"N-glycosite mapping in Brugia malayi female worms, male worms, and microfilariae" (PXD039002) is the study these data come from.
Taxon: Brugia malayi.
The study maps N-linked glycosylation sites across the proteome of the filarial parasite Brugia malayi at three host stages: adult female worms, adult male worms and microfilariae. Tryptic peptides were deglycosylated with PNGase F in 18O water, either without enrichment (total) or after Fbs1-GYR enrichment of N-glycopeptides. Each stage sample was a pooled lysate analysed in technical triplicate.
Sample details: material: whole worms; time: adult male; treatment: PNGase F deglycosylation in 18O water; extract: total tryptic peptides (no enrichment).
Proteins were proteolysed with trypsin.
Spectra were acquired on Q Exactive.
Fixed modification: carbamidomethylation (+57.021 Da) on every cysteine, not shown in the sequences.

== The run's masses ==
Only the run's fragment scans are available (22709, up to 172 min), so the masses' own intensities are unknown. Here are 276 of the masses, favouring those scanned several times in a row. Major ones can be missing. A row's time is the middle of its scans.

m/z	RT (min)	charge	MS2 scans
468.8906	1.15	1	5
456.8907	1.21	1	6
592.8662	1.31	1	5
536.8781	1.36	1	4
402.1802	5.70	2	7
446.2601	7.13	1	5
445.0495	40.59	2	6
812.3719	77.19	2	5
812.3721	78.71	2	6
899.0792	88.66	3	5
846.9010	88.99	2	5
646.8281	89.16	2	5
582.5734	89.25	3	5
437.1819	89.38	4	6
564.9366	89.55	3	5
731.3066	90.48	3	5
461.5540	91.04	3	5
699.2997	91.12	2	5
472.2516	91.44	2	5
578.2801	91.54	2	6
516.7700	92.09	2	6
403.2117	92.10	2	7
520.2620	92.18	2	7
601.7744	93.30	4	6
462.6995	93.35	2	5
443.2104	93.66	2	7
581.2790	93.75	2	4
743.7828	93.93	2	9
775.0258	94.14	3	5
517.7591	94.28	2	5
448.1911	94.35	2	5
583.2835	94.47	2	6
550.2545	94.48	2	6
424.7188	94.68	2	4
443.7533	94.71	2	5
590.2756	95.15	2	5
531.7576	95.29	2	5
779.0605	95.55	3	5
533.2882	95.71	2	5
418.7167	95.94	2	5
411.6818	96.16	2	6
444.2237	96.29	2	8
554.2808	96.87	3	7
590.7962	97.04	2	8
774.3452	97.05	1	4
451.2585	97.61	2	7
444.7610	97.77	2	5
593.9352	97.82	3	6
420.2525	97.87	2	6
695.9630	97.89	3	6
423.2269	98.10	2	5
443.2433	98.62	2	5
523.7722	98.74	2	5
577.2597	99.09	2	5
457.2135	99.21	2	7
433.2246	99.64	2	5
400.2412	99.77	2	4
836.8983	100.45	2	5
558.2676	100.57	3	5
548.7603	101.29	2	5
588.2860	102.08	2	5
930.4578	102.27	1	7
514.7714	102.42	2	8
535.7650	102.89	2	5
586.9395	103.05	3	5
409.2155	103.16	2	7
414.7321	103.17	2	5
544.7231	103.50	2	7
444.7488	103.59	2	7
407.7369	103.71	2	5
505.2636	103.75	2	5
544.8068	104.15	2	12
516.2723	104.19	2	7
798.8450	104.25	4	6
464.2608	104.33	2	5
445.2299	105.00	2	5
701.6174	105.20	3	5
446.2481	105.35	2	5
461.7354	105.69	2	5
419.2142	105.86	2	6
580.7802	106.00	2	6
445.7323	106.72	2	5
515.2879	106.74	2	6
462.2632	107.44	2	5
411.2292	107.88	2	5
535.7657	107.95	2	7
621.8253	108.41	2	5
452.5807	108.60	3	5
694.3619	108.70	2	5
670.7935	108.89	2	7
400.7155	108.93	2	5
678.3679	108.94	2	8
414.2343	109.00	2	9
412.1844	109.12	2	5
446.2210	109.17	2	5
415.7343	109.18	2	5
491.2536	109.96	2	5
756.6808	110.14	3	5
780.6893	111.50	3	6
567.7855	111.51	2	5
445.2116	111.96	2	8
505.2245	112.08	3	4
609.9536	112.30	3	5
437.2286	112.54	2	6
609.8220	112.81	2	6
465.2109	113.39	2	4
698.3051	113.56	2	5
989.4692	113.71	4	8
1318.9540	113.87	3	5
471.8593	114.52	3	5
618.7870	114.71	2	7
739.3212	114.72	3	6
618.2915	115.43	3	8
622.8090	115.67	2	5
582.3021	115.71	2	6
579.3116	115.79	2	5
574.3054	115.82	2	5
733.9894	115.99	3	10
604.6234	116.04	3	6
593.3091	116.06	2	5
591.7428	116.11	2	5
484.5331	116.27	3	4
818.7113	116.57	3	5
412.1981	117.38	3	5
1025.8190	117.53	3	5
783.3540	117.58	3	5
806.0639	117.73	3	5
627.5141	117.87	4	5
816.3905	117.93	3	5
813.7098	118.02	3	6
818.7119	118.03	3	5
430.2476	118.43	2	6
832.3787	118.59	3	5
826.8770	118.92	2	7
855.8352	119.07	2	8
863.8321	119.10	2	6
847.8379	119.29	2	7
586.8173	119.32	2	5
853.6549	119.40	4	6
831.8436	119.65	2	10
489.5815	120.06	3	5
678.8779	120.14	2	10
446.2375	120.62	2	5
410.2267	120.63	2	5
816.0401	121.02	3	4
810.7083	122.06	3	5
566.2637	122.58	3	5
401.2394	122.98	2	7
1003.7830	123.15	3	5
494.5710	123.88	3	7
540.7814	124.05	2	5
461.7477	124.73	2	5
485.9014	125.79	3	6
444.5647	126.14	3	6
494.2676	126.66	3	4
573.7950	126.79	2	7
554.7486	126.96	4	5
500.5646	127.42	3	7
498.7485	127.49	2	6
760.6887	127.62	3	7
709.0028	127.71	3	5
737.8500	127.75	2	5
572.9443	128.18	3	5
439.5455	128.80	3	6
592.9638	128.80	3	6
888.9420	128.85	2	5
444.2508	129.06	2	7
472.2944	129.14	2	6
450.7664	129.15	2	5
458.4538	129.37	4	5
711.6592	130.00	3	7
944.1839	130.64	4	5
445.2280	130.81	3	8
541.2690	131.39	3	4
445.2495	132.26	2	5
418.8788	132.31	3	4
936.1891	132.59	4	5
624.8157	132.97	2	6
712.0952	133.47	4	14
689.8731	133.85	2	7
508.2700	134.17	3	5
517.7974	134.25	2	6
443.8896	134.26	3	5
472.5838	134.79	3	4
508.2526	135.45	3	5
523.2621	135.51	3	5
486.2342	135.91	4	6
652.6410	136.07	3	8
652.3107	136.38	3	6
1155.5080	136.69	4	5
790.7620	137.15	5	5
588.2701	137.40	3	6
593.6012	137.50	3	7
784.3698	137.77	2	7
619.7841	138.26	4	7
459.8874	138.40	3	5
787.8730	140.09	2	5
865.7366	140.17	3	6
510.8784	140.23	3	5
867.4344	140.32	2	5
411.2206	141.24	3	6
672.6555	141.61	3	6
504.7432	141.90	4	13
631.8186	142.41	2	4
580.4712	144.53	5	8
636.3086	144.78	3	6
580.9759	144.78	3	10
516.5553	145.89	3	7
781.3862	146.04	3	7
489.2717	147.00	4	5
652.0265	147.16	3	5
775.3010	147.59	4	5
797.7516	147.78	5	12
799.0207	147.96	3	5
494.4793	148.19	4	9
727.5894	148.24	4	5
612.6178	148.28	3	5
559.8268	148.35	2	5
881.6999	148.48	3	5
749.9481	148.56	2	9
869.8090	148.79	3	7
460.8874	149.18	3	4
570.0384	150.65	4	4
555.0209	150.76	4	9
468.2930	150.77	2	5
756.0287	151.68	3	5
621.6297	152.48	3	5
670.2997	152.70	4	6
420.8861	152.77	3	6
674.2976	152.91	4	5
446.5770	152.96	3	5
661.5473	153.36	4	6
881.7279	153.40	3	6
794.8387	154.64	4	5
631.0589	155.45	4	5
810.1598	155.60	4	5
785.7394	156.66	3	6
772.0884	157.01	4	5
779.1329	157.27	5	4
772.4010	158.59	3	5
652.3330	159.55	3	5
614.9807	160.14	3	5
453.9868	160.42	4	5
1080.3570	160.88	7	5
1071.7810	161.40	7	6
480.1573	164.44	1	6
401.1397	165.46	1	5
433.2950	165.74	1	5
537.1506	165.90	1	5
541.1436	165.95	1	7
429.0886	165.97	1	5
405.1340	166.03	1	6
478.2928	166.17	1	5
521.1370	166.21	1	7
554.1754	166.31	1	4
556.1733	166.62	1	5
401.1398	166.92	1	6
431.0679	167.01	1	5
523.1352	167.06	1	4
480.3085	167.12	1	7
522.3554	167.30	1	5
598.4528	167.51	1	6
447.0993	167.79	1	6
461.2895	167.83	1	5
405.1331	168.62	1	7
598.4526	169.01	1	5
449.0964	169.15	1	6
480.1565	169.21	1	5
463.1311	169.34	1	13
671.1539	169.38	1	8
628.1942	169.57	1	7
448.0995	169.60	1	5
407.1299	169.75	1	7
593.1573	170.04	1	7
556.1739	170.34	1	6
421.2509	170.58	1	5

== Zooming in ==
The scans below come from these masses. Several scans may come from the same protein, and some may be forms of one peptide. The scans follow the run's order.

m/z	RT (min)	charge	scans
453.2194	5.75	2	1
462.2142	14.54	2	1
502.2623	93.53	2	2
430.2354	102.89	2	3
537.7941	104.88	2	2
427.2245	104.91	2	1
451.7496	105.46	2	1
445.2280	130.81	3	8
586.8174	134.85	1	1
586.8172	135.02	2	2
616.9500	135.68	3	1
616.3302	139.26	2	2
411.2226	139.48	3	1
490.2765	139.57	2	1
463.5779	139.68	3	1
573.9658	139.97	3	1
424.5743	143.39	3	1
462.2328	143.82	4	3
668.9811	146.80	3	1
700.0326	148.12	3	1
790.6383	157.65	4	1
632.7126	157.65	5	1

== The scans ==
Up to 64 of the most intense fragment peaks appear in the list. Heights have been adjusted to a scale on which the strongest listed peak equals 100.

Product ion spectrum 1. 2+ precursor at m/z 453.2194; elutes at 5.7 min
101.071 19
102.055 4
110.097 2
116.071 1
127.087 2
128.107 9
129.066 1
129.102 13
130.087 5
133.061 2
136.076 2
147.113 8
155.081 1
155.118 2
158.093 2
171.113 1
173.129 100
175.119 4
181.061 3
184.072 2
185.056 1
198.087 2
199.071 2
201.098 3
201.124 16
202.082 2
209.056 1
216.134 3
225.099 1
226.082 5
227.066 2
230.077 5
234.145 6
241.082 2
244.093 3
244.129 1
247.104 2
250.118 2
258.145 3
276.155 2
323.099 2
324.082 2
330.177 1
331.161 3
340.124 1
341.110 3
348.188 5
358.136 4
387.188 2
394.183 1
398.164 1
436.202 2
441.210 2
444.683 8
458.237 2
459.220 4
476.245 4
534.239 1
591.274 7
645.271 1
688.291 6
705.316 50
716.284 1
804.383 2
Match: TVNDQNSK
Reliability: confident
Peak identities: Q immonium (101.07); y1-H2O (129.10); y1-NH3 (130.09); y1 (147.11); a2 (173.13); NS-H2O internal (184.07); b2 (201.12); NS internal (202.08); y2-H2O (216.13); ND internal (230.08); y2 (234.15); DQ internal (244.09); y3-H2O (330.18); y3-NH3 (331.16); y3 (348.19); NDQ internal (358.14); y7-NH3²⁺ (394.18); y4-H2O (458.24); y4-NH3 (459.22); y4 (476.25); y5 (591.27); y6-NH3 (688.29); y6 (705.32); y7 (804.38)

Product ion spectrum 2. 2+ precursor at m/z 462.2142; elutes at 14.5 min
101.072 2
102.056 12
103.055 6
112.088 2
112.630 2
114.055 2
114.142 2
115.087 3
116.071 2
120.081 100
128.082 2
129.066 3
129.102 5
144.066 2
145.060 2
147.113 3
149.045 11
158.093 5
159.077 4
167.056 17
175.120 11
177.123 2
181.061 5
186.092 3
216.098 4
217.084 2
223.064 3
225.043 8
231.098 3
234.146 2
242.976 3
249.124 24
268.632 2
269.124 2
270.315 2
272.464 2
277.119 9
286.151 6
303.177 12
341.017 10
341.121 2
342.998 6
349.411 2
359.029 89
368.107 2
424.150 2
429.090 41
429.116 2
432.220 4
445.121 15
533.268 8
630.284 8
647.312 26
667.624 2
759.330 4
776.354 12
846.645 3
Match: FENTEQR
Reliability: confident
Peak identities: Q immonium (101.07); E immonium (102.06); R-NH3 immonium (112.09); F immonium (120.08); y1-NH3 (158.09); y1 (175.12); NT internal (216.10); TE internal (231.10); a2 (249.12); b2 (277.12); y2-NH3 (286.15); y2 (303.18); y3 (432.22); y4 (533.27); y5-NH3 (630.28); y5 (647.31); y6-NH3 (759.33); y6 (776.35)

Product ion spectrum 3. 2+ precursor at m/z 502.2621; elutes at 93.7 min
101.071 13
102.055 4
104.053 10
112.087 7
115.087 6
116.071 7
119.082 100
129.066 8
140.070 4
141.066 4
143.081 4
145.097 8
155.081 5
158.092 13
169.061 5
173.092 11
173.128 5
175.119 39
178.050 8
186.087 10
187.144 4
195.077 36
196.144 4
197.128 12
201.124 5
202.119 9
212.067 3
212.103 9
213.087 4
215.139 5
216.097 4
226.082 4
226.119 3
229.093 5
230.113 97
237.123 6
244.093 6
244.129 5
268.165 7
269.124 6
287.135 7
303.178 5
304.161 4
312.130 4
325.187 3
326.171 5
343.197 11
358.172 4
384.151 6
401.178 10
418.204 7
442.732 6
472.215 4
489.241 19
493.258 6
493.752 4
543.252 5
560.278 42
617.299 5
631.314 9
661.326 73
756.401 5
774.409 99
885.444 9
Match: TQLTAANER
Reliability: confident
Peak identities: Q immonium (101.07); E immonium (102.06); R-NH3 immonium (112.09); AA-CO internal (115.09); AA internal (143.08); TA-CO internal (145.10); TA-H2O internal (155.08); y1-NH3 (158.09); TA internal (173.09); y1 (175.12); AN internal (186.09); LT-CO internal (187.14); LT-H2O internal (197.13); a2 (202.12); b2-H2O (212.10); b2-NH3 (213.09); LT internal (215.14); NE-CO internal (216.10); NE-H2O internal (226.08); TAA-H2O internal (226.12); b2 (230.11); NE internal (244.09); TAA internal (244.13); y2-NH3 (287.14); y2 (304.16); b3-H2O (325.19); b3-NH3 (326.17); b3 (343.20); TAAN internal (358.17); y3-NH3 (401.18); y3 (418.20); y8-H2O²⁺ (442.73); y4-NH3 (472.22); y4 (489.24); p-H2O²⁺ (493.26); p-NH3²⁺ (493.75); y5-NH3 (543.25); y5 (560.28); y6 (661.33); y7-H2O (756.40); y7 (774.41); y8-NH3 (885.44)

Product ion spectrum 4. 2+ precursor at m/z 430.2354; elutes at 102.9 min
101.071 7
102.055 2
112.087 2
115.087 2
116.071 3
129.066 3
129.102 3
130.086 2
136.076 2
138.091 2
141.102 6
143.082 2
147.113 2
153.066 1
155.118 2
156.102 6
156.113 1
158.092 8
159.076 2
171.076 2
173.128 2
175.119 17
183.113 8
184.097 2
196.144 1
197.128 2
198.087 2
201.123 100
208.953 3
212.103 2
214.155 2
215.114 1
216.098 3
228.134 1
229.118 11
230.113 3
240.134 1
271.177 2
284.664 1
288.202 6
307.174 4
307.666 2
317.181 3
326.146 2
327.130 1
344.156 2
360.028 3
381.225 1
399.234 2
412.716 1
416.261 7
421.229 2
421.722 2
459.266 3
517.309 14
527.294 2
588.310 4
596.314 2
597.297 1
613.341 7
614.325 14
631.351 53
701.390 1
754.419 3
Match: DLNTQIR
Reliability: confident
Peak identities: Q immonium (101.07); R-NH3 immonium (112.09); y1-NH3 (158.09); y1 (175.12); NT-H2O internal (198.09); a2 (201.12); TQ-H2O internal (212.10); NT internal (216.10); LN internal (228.13); b2 (229.12); TQ internal (230.11); y2-NH3 (271.18); y2 (288.20); y5-H2O²⁺ (307.17); y5-NH3²⁺ (307.67); NTQ-H2O internal (326.15); NTQ internal (344.16); y3-NH3 (399.23); y3 (416.26); p-H2O²⁺ (421.23); p-NH3²⁺ (421.72); y4 (517.31); y5-H2O (613.34); y5-NH3 (614.33); y5 (631.35)

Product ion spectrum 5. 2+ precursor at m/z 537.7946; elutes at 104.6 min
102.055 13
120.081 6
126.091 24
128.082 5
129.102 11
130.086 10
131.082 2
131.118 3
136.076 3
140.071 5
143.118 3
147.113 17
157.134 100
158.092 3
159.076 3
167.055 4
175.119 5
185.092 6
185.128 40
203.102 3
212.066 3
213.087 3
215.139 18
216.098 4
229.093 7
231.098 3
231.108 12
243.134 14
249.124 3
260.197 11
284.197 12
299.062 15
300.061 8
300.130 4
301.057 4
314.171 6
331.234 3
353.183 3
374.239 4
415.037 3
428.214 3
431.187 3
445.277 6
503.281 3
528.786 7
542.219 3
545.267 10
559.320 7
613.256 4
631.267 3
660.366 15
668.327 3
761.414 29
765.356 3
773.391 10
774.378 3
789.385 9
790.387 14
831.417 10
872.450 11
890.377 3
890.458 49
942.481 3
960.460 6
Match: ALETTNNALK
Reliability: confident
Peak identities: E immonium (102.06); y1-H2O (129.10); y1-NH3 (130.09); y1 (147.11); a2 (157.13); TT-H2O internal (185.09); b2 (185.13); TT internal (203.10); ET-H2O internal (213.09); LE-CO internal (215.14); TN internal (216.10); NN internal (229.09); ET internal (231.10); LE internal (243.13); y2 (260.20); NNA internal (300.13); b3 (314.17); y3 (331.23); TTNN internal (431.19); y4 (445.28); p-H2O²⁺ (528.79); y5 (559.32); y6 (660.37); y7 (761.41); y8-H2O (872.45); y8 (890.46)

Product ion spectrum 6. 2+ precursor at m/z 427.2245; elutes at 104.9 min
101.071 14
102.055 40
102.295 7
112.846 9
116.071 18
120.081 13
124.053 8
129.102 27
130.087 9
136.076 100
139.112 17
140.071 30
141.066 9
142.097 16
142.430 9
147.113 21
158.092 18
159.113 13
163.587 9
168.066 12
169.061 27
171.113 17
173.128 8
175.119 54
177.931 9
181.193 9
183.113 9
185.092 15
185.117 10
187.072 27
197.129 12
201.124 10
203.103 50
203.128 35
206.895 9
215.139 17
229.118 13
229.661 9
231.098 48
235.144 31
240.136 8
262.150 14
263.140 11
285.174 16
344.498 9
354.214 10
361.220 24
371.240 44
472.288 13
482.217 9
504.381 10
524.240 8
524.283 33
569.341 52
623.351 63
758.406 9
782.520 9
Match: TEVYSVR
Reliability: fairly confident
Peak identities: E immonium (102.06); Y immonium (136.08); y1-NH3 (158.09); y1 (175.12); a2 (203.10); b2 (231.10); y3 (361.22); y4 (524.28); y5 (623.35)

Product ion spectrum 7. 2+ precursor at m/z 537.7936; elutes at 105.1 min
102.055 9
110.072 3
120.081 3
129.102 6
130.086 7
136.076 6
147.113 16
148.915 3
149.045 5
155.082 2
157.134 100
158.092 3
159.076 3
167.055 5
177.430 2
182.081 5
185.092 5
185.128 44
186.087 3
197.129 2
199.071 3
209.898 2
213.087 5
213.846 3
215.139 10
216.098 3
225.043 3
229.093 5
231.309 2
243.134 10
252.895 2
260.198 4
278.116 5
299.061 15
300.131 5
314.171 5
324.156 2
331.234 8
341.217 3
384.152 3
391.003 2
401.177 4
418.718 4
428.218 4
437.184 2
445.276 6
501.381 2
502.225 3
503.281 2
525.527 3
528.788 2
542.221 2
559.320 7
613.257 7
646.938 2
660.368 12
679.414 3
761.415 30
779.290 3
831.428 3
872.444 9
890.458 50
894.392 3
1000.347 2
Same precursor as scan 5. Recurring here: scan 5's y1, y2, y3, y4, y5, y6, y7 and y8.
Match: ALETTNNALK
Reliability: confident
Peak identities: E immonium (102.06); y1-H2O (129.10); y1-NH3 (130.09); y1 (147.11); a2 (157.13); NA-CO internal (158.09); b2 (185.13); NA internal (186.09); LE-CO internal (215.14); TN internal (216.10); NN internal (229.09); LE internal (243.13); y2 (260.20); NNA internal (300.13); b3 (314.17); y3 (331.23); TNNA internal (401.18); y4 (445.28); p-H2O²⁺ (528.79); y5 (559.32); y6 (660.37); y7 (761.42); y8-H2O (872.44); y8 (890.46)

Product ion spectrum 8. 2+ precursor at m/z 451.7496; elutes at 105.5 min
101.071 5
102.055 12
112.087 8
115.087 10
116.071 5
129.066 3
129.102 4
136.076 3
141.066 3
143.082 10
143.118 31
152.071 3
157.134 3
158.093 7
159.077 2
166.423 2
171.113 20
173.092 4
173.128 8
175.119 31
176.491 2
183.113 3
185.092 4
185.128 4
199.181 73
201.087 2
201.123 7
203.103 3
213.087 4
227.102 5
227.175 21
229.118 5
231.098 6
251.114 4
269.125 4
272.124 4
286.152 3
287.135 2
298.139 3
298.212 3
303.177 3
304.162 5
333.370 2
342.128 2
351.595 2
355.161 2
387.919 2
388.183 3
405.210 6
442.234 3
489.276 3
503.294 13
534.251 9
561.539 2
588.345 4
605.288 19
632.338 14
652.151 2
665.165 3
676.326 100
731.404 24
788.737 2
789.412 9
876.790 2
Match: LIAAETER
Reliability: confident
Peak identities: E immonium (102.06); R-NH3 immonium (112.09); AA-CO internal (115.09); AA internal (143.08); IA-CO internal (157.13); y1-NH3 (158.09); AE-CO internal (173.09); y1 (175.12); IA internal (185.13); a2 (199.18); AE internal (201.09); ET-CO internal (203.10); ET-H2O internal (213.09); b2 (227.18); ET internal (231.10); AAE internal (272.12); y2-H2O (286.15); y2-NH3 (287.14); b3 (298.21); y2 (304.16); y3-NH3 (388.18); y3 (405.21); y4 (534.25); y5 (605.29); y6 (676.33); y7 (789.41)

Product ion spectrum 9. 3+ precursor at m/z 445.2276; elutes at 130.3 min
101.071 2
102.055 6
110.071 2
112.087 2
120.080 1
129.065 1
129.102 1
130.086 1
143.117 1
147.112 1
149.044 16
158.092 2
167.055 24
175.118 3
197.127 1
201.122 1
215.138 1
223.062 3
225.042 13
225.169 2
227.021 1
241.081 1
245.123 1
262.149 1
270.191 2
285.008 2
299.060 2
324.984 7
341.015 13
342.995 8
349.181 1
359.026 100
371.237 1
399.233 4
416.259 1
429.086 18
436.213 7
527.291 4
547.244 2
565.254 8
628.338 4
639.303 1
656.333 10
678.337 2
Match: RLEQEIESSSR
Reliability: confident
Peak identities: Q immonium (101.07); E immonium (102.06); R-NH3 immonium (112.09); y1-NH3 (158.09); y1 (175.12); y2-NH3 (245.12); y2 (262.15); b2 (270.19); y3 (349.18); a3 (371.24); b3 (399.23); y4 (436.21); b4 (527.29); y5-H2O (547.24); y5 (565.25); a5 (628.34); b5-NH3 (639.30); b5 (656.33); y6 (678.34)

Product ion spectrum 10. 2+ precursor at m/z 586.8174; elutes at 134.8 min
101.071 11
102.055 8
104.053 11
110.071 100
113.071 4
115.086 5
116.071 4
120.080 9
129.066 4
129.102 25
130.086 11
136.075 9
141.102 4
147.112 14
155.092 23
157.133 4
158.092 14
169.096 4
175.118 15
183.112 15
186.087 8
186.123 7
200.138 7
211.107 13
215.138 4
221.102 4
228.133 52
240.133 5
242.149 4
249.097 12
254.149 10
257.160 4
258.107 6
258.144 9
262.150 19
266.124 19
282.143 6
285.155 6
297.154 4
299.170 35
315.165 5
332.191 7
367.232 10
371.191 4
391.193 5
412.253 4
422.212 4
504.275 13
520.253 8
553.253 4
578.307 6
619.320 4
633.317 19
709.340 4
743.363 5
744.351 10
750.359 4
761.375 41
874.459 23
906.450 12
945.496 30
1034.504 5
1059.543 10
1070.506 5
Match: LNALQELESR
Reliability: confident
Peak identities: Q immonium (101.07); E immonium (102.06); y1-NH3 (158.09); y1 (175.12); NA internal (186.09); a2 (200.14); b2-NH3 (211.11); b2 (228.13); LQ internal (242.15); QE internal (258.11); y2 (262.15); b3-NH3 (282.14); b3 (299.17); LQE internal (371.19); y3 (391.19); b4 (412.25); y4 (504.28); y5 (633.32); y6-H2O (743.36); y6-NH3 (744.35); y6 (761.38); y7 (874.46); y8 (945.50); y9 (1059.54)

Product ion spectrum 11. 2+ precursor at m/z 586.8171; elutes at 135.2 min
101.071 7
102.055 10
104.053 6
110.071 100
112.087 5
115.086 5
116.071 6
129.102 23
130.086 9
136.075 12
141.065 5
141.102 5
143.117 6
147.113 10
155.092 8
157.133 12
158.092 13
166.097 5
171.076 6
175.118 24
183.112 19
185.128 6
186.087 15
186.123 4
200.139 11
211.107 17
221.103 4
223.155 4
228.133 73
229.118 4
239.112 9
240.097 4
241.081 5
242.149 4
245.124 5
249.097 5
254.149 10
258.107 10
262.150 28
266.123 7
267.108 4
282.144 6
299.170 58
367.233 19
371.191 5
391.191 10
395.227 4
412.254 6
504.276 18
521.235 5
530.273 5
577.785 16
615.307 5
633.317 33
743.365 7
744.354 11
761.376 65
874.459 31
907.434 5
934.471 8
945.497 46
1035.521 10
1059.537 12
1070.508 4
The same precursor as scan 10 and at about the same time. Recurring here: scan 10's y2, y3, y4, y5, y6, y7, y8 and y9.
Match: LNALQELESR
Reliability: confident
Peak identities: Q immonium (101.07); E immonium (102.06); R-NH3 immonium (112.09); AL-CO internal (157.13); y1-NH3 (158.09); y1 (175.12); AL internal (185.13); NA internal (186.09); a2 (200.14); b2-NH3 (211.11); b2 (228.13); QE-H2O internal (240.10); LQ internal (242.15); y2-NH3 (245.12); QE internal (258.11); y2 (262.15); b3-NH3 (282.14); b3 (299.17); LQE internal (371.19); y3 (391.19); b4-NH3 (395.23); b4 (412.25); y4 (504.28); y9²⁺ (530.27); y5-H2O (615.31); y5 (633.32); y6-H2O (743.37); y6-NH3 (744.35); y6 (761.38); y7 (874.46); y8 (945.50); y9 (1059.54)

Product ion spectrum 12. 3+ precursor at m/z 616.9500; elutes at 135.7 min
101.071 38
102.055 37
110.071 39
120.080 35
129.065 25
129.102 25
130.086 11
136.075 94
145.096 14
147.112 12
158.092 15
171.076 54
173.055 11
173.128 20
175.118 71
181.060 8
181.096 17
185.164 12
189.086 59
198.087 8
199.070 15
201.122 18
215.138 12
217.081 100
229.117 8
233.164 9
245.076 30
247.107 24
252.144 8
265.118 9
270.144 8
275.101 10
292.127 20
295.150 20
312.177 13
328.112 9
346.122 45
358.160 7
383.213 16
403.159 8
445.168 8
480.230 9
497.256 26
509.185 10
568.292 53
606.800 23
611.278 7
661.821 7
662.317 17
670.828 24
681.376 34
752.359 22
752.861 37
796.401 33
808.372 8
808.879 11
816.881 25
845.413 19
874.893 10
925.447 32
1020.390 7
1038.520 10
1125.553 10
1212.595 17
Match: TDEYQSSLEDLANAHR
Reliability: confident
Peak identities: Q immonium (101.07); E immonium (102.06); H immonium (110.07); Y immonium (136.08); y1-NH3 (158.09); SL-CO internal (173.13); y1 (175.12); a2 (189.09); b2-H2O (199.07); SL internal (201.12); b2 (217.08); DL internal (229.12); DE internal (245.08); YQ internal (292.13); y2-NH3 (295.15); y2 (312.18); b3-H2O (328.11); b3 (346.12); LED internal (358.16); y3 (383.21); y4-NH3 (480.23); y4 (497.26); b4 (509.19); y5 (568.29); y11²⁺ (606.80); p-NH3³⁺ (611.28); y12-H2O²⁺ (661.82); y12-NH3²⁺ (662.32); y12²⁺ (670.83); y6 (681.38); y13²⁺ (752.36); y13²⁺+i (752.86); y7 (796.40); y14-NH3²⁺ (808.37); y14-NH3²⁺+i (808.88); y14²⁺ (816.88); y8 (925.45); y9 (1038.52); y10 (1125.55); y11 (1212.60)

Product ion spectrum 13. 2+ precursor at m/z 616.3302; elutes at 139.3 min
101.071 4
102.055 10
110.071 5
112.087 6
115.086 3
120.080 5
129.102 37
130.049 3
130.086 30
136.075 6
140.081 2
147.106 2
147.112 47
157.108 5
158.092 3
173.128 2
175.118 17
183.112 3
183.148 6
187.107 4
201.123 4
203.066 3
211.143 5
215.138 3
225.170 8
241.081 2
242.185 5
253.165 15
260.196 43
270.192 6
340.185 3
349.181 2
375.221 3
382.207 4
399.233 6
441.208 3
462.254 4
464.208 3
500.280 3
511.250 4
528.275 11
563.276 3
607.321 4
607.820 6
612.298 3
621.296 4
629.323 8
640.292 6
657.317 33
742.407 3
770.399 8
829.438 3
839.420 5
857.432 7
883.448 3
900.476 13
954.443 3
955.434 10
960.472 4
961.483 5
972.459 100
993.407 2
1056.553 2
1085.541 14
Match: RLEEEISDLK
Reliability: confident
Peak identities: E immonium (102.06); R-NH3 immonium (112.09); y1-H2O (129.10); y1-NH3 (130.09); y1 (147.11); IS-CO internal (173.13); IS-H2O internal (183.11); IS internal (201.12); SD internal (203.07); y2-H2O (242.19); b2-NH3 (253.17); y2 (260.20); b2 (270.19); y3 (375.22); b3-NH3 (382.21); b3 (399.23); y4 (462.25); a4 (500.28); b4-NH3 (511.25); b4 (528.28); p-H2O²⁺ (607.32); p-NH3²⁺ (607.82); a5 (629.32); b5-NH3 (640.29); b5 (657.32); a6 (742.41); b6 (770.40); a7 (829.44); b7-H2O (839.42); b7 (857.43); b8-H2O (954.44); b8-NH3 (955.43); b8 (972.46); b9 (1085.54)

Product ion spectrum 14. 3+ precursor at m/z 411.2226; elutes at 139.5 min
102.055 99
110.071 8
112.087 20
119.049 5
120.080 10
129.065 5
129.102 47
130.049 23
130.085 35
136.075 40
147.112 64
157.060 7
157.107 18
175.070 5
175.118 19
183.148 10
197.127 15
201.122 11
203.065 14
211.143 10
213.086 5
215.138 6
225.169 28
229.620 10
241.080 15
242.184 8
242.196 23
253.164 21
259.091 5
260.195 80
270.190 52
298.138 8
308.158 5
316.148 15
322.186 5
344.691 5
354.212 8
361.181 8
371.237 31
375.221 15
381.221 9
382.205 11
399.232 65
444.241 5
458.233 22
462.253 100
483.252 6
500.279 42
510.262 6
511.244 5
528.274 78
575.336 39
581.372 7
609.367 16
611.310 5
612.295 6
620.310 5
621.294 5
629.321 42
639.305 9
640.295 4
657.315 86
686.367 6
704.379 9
The same neutral mass as scan 13, at another charge and at about the same time. The peaks in common include that scan's b2, b3, b4, b5, y1, y2, y3 and y4.
Match: RLEEEISDLK
Reliability: confident
Peak identities: E immonium (102.06); R-NH3 immonium (112.09); y1-H2O (129.10); y1-NH3 (130.09); y1 (147.11); SD-CO internal (175.07); IS internal (201.12); SD internal (203.07); EE-H2O internal (241.08); y2-H2O (242.18); a2 (242.20); b2-NH3 (253.16); EE internal (259.09); y2 (260.20); b2 (270.19); ISD-H2O internal (298.14); ISD internal (316.15); a3 (371.24); y3 (375.22); b3-H2O (381.22); b3-NH3 (382.21); b3 (399.23); y4-H2O (444.24); y4 (462.25); a4 (500.28); b4-H2O (510.26); b4-NH3 (511.24); b4 (528.27); y5 (575.34); a5 (629.32); b5-H2O (639.31); b5-NH3 (640.30); b5 (657.32); y6-H2O (686.37); y6 (704.38)
Probable second peptide in the scan: IRPLEYPADR, 3+, precursor 410.56. Ions: y1 (175.12); y3 (361.18); y4 (458.23); b5 (609.37); y5 (621.29)

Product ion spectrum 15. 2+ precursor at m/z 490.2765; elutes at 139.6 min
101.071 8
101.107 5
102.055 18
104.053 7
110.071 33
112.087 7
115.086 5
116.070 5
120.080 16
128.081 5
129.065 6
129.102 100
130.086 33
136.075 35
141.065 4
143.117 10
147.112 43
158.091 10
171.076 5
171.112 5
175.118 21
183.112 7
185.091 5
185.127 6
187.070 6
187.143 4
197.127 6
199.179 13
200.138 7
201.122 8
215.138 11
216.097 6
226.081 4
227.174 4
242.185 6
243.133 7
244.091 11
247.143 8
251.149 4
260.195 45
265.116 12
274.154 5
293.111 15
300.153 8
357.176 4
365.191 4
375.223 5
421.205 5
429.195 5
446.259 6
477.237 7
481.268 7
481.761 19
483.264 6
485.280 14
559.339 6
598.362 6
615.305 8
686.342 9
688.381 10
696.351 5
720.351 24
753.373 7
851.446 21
Match: KYELADLK
Reliability: confident
Peak identities: a1 (101.11); E immonium (102.06); y1-H2O (129.10); y1-NH3 (130.09); Y immonium (136.08); y1 (147.11); y2-H2O (242.19); y2 (260.20); b2-H2O (274.15); LAD internal (300.15); y3 (375.22); b3 (421.21); ELAD internal (429.20); y4 (446.26); p-H2O²⁺ (481.27); p-NH3²⁺ (481.76); y5 (559.34); y6 (688.38); b6 (720.35); y7 (851.45)

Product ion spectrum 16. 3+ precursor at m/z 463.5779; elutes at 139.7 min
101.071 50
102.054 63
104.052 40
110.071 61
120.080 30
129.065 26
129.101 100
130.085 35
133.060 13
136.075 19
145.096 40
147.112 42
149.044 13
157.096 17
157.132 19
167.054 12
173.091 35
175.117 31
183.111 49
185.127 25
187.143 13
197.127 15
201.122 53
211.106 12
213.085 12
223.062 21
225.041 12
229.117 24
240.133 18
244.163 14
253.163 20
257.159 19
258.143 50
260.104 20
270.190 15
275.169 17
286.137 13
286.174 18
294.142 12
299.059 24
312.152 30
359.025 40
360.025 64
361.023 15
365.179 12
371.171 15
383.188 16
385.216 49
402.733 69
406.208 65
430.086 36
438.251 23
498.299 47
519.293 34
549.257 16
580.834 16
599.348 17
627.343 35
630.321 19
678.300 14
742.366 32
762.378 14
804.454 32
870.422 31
Match: IRDLEDQIMQK
Reliability: confident
Peak identities: Q immonium (101.07); E immonium (102.05); M immonium (104.05); y1-H2O (129.10); y1-NH3 (130.09); y1 (147.11); b2-NH3 (253.16); y2-H2O (257.16); y2-NH3 (258.14); b2 (270.19); y2 (275.17); b3 (385.22); y3 (406.21); b4 (498.30); y4 (519.29); a5 (599.35); b5 (627.34); y5-NH3 (630.32); b6 (742.37); y6 (762.38); b7 (870.42)

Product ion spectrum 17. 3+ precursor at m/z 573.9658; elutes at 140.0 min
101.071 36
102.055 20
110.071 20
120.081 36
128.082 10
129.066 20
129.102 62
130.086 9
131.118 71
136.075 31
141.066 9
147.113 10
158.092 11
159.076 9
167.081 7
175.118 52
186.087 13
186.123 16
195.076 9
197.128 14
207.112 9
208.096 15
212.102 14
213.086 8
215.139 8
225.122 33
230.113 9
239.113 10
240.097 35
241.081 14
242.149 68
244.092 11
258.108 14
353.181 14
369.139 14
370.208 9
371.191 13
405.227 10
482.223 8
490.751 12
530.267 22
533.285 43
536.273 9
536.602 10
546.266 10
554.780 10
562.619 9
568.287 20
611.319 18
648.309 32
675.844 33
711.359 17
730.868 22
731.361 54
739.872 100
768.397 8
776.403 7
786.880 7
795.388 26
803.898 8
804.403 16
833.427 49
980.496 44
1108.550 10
Match: LQQELQFGKDQMVR
Reliability: confident
Peak identities: Q immonium (101.07); E immonium (102.06); F immonium (120.08); y1-NH3 (158.09); y1 (175.12); GK internal (186.12); b2-NH3 (225.12); QE-CO internal (230.11); QE-H2O internal (240.10); b2 (242.15); DQ internal (244.09); QE internal (258.11); b3-NH3 (353.18); b3 (370.21); QEL internal (371.19); y3 (405.23); b4-NH3 (482.22); y8²⁺ (490.75); y4 (533.29); y13³⁺ (536.27); y9-NH3²⁺ (546.27); y9²⁺ (554.78); p-NH3³⁺ (568.29); y10²⁺ (611.32); y5 (648.31); y11²⁺ (675.84); y12-H2O²⁺ (730.87); y12-NH3²⁺ (731.36); y12²⁺ (739.87); y6 (776.40); y13-NH3²⁺ (795.39); y13²⁺ (803.90); y13²⁺+i (804.40); y7 (833.43); y8 (980.50); y9 (1108.55)

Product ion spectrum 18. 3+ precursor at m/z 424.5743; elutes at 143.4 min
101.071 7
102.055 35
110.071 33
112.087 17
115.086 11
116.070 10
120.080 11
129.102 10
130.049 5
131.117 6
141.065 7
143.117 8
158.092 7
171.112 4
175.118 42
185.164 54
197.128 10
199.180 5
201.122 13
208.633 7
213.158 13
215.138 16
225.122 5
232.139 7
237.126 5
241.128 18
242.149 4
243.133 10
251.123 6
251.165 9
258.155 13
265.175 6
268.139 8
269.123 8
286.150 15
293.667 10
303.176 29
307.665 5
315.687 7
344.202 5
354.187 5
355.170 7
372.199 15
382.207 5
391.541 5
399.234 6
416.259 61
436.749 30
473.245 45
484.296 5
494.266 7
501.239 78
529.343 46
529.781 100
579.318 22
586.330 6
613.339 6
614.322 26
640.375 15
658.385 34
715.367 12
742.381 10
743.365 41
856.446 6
Match: TRNELEILQR
Reliability: confident
Peak identities: Q immonium (101.07); E immonium (102.06); R-NH3 immonium (112.09); y1-NH3 (158.09); y1 (175.12); y3²⁺ (208.63); EL-CO internal (215.14); EL-H2O internal (225.12); b2-NH3 (241.13); LQ internal (242.15); EL internal (243.13); b4²⁺ (251.12); b2 (258.16); y4²⁺ (265.18); y2-NH3 (286.15); y2 (303.18); b5²⁺ (307.67); a3 (344.20); b3-H2O (354.19); b3-NH3 (355.17); b3 (372.20); y3-NH3 (399.23); y3 (416.26); a4 (473.25); b4 (501.24); y4 (529.34); a5 (586.33); b5 (614.32); y5-H2O (640.38); y5 (658.39); a6 (715.37); b6 (743.37); b7 (856.45)

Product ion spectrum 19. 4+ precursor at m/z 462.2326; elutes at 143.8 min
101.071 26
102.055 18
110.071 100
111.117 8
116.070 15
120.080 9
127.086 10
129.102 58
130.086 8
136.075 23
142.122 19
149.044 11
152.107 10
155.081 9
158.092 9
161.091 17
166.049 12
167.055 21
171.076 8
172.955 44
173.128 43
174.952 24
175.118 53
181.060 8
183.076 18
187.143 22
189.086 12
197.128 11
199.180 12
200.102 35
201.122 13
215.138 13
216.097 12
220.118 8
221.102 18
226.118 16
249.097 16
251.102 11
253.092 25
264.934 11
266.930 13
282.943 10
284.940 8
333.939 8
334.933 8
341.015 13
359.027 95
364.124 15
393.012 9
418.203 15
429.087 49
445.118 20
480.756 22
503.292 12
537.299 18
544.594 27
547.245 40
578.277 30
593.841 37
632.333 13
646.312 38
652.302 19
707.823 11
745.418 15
Match: LTSLQHDYNKVENER
Reliability: confident
Peak identities: Q immonium (101.07); E immonium (102.06); H immonium (110.07); Y immonium (136.08); y1-NH3 (158.09); y1 (175.12); a2 (187.14); b2-H2O (197.13); b2 (215.14); y3 (418.20); y13³⁺ (544.59); y4 (547.25); y14³⁺ (578.28); y5 (646.31); y10²⁺ (652.30); y11-NH3²⁺ (707.82)

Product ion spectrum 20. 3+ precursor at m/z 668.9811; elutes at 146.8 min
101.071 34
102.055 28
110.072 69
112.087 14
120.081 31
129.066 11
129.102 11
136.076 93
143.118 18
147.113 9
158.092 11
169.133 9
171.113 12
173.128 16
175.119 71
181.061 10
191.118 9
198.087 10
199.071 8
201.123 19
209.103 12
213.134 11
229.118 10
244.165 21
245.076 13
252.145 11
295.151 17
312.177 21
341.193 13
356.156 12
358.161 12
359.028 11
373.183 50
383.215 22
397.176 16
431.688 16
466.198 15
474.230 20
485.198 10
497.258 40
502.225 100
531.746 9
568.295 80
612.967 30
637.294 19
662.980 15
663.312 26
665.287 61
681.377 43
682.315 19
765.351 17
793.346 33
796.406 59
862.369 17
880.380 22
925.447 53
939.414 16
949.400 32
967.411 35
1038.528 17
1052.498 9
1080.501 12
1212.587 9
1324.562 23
Compared with scan 12, this peptide measures about 156.09 Da heavier. Shared peaks include that scan's y3, y4, y5, y6, y7, y8, y9 and y11. Shifted by that mass: scan 12's b2 to 373.18 (b3 here), b3 to 502.23 (b4 here), b4 to 665.29 (b5 here).
Match: RTDEYQSSLEDLANAHR
Reliability: confident
Peak identities: Q immonium (101.07); E immonium (102.06); H immonium (110.07); R-NH3 immonium (112.09); Y immonium (136.08); y1-NH3 (158.09); SL-CO internal (173.13); y1 (175.12); SL internal (201.12); AH internal (209.10); DL internal (229.12); DE internal (245.08); y2-NH3 (295.15); y2 (312.18); y6²⁺ (341.19); b3-NH3 (356.16); LED internal (358.16); b3 (373.18); y3 (383.22); b6²⁺ (397.18); b7-H2O²⁺ (431.69); a4 (474.23); b4-NH3 (485.20); y4 (497.26); b4 (502.23); b9-H2O²⁺ (531.75); y5 (568.30); a5 (637.29); p-H2O³⁺ (662.98); p-NH3³⁺ (663.31); b5 (665.29); y6 (681.38); a6 (765.35); b6 (793.35); y7 (796.41); b7-H2O (862.37); b7 (880.38); y8 (925.45); a8 (939.41); b8-H2O (949.40); b8 (967.41); y9 (1038.53); a9 (1052.50); b9 (1080.50); y11 (1212.59); b11 (1324.56)

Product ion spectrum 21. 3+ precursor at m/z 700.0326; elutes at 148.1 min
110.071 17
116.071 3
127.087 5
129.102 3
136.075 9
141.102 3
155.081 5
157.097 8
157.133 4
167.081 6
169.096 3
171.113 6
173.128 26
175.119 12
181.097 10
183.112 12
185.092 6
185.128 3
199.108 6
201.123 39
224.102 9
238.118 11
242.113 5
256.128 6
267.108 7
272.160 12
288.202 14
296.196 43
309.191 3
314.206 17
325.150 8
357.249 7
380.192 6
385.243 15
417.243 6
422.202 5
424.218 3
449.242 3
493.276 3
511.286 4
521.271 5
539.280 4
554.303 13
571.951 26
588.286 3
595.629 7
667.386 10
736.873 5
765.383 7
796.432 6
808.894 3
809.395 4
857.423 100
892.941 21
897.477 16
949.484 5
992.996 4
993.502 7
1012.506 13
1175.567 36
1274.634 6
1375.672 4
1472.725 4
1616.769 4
Match: ISLAPSGPTVYDTEIHEIR
Reliability: confident
Peak identities: H immonium (110.07); GP-CO internal (127.09); Y immonium (136.08); AP-CO internal (141.10); GP internal (155.08); PS-CO internal (157.10); LA-CO internal (157.13); PS-H2O internal (167.08); AP internal (169.10); PT-CO internal (171.11); a2 (173.13); y1 (175.12); PT-H2O internal (181.10); b2-H2O (183.11); PS internal (185.09); LA internal (185.13); PT internal (199.11); b2 (201.12); PSG-H2O internal (224.10); APS-H2O internal (238.12); PSG internal (242.11); APS internal (256.13); HE internal (267.11); SLA internal (272.16); y2 (288.20); b3-H2O (296.20); b3 (314.21); a4 (357.25); EIH internal (380.19); b4 (385.24); y3 (417.24); y7²⁺ (449.24); IHEI internal (493.28); PSGPTV internal (539.28); y4 (554.30); y9²⁺ (588.29); y16³⁺ (595.63); y5 (667.39); y12²⁺ (736.87); y13²⁺ (765.38); y6 (796.43); y14²⁺ (808.89); y14²⁺+i (809.40); y15²⁺ (857.42); y16²⁺ (892.94); y7 (897.48); y17²⁺ (949.48); y18²⁺ (993.00); y18²⁺+i (993.50); y8 (1012.51); y9 (1175.57); y10 (1274.63); y11 (1375.67); y12 (1472.73)

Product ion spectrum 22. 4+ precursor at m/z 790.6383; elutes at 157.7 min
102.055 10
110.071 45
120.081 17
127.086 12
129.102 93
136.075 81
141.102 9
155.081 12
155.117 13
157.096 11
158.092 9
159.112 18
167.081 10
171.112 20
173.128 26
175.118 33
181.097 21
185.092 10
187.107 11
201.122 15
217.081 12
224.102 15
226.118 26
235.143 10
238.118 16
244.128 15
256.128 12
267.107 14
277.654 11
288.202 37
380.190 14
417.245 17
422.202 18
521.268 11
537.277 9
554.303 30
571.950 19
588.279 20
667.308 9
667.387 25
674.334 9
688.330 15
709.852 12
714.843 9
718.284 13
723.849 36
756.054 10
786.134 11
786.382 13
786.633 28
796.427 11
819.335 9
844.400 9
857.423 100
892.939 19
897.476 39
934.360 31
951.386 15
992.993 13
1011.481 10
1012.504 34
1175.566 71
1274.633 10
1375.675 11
Compared with scan 21, this peptide measures about 1061.45 Da heavier. Shared peaks include that scan's y3, y4, y5, y6, y7, y8, y10 and y15²⁺.
Match: KDESEETDKISLAPSGPTVYDTEIHEIR
Reliability: confident
Peak identities: E immonium (102.06); H immonium (110.07); GP-CO internal (127.09); Y immonium (136.08); GP internal (155.08); PS-CO internal (157.10); y1-NH3 (158.09); PS-H2O internal (167.08); IS-CO internal (173.13); y1 (175.12); PS internal (185.09); IS internal (201.12); ES internal (217.08); b2-H2O (226.12); APS-H2O internal (238.12); b2 (244.13); APS internal (256.13); HE internal (267.11); y4²⁺ (277.65); y2 (288.20); EIH internal (380.19); y3 (417.25); y4-NH3 (537.28); y4 (554.30); y15³⁺ (571.95); y5 (667.39); b12²⁺ (688.33); b13-H2O²⁺ (714.84); b6 (718.28); b13²⁺ (723.85); p-H2O⁴⁺ (786.13); p-NH3⁴⁺ (786.38); p-NH3⁴⁺+i (786.63); y6 (796.43); b7 (819.34); b16²⁺ (844.40); y15²⁺ (857.42); y7 (897.48); b8 (934.36); b19²⁺ (992.99); y8 (1012.50); y10 (1274.63)

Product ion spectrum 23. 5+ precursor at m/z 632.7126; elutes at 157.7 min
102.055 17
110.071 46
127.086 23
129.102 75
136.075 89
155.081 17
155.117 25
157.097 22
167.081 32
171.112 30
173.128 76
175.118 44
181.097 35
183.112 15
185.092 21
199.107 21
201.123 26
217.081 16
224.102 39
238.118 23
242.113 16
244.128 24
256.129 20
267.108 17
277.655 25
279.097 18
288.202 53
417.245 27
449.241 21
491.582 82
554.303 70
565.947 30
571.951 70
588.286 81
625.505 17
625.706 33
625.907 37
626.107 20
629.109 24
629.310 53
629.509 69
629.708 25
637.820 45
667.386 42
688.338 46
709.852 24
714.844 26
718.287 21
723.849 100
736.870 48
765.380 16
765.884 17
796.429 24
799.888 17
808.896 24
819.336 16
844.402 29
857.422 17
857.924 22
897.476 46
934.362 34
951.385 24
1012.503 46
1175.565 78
Same neutral mass as scan 22, in a different charge state and at about the same time. Recurring here: that scan's y4, y4²⁺, y5, y6, y7, y8, y15²⁺ and y15³⁺.
Match: KDESEETDKISLAPSGPTVYDTEIHEIR
Reliability: confident
Peak identities: E immonium (102.06); H immonium (110.07); GP-CO internal (127.09); Y immonium (136.08); GP internal (155.08); PS-CO internal (157.10); PS-H2O internal (167.08); PT-CO internal (171.11); IS-CO internal (173.13); y1 (175.12); PT-H2O internal (181.10); IS-H2O internal (183.11); PS internal (185.09); PT internal (199.11); IS internal (201.12); ES internal (217.08); PSG-H2O internal (224.10); APS-H2O internal (238.12); PSG internal (242.11); b2 (244.13); APS internal (256.13); HE internal (267.11); y4²⁺ (277.66); YD internal (279.10); y2 (288.20); y3 (417.25); y7²⁺ (449.24); y12³⁺ (491.58); y4 (554.30); y15³⁺ (571.95); p-H2O⁵⁺ (629.11); b18³⁺ (629.31); y10²⁺ (637.82); y5 (667.39); b13-H2O²⁺ (714.84); b6 (718.29); b13²⁺ (723.85); y12²⁺ (736.87); y13²⁺ (765.38); y13²⁺+i (765.88); y6 (796.43); y14-H2O²⁺ (799.89); y14²⁺ (808.90); b7 (819.34); b16²⁺ (844.40); y15²⁺ (857.42); y15²⁺+i (857.92); y7 (897.48); b8 (934.36); y8 (1012.50)

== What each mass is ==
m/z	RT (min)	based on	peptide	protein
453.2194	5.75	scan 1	TVNDQNSK	Bma-lfi-1.2
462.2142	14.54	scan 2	FENTEQR	Bma-lfi-1.2
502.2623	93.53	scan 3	TQLTAANER	Bma-lfi-1.2
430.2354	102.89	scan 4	DLNTQIR	Bma-lfi-1.2
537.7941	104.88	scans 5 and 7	ALETTNNALK	Bma-lfi-1.2
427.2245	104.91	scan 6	TEVYSVR	Bma-lfi-1.2
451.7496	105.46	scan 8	LIAAETER	Bma-lfi-1.2
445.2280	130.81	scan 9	RLEQEIESSSR	Bma-lfi-1.2
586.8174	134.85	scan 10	LNALQELESR	Bma-lfi-1.2
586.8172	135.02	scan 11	LNALQELESR	Bma-lfi-1.2
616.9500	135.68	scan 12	TDEYQSSLEDLANAHR	Bma-lfi-1.2
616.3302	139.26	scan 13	RLEEEISDLK	Bma-lfi-1.2
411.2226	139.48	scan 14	RLEEEISDLK	Bma-lfi-1.2
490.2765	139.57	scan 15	KYELADLK	Bma-lfi-1.2
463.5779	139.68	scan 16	IRDLEDQIMQK	Bma-lfi-1.2
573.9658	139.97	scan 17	LQQELQFGKDQMVR	Bma-lfi-1.2
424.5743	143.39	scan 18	TRNELEILQR	Bma-lfi-1.2
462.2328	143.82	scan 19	LTSLQHDYNKVENER	Bma-lfi-1.2
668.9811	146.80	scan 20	RTDEYQSSLEDLANAHR	Bma-lfi-1.2
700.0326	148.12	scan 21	ISLAPSGPTVYDTEIHEIR	Bma-lfi-1.2
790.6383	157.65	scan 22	KDESEETDKISLAPSGPTVYDTEIHEIR	Bma-lfi-1.2
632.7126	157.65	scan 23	KDESEETDKISLAPSGPTVYDTEIHEIR	Bma-lfi-1.2

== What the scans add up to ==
- Scans 1, 2, 3, 4, 5, 6, 7, 8, 9, 10, 11, 12, 13, 14, 15, 16, 17, 18, 19, 20, 21, 22 and 23: 19 peptides of Major antigen (Bma-lfi-1.2, A0A4E9EQ38). These scans cover residues 984-994, 998-1025, 1051-1061, 1184-1190, 1195-1213, 1220-1227, 1230-1246, 1280-1289, 1375-1382, 1392-1422, 1429-1446 and 1449-1470 of its 2163 residues.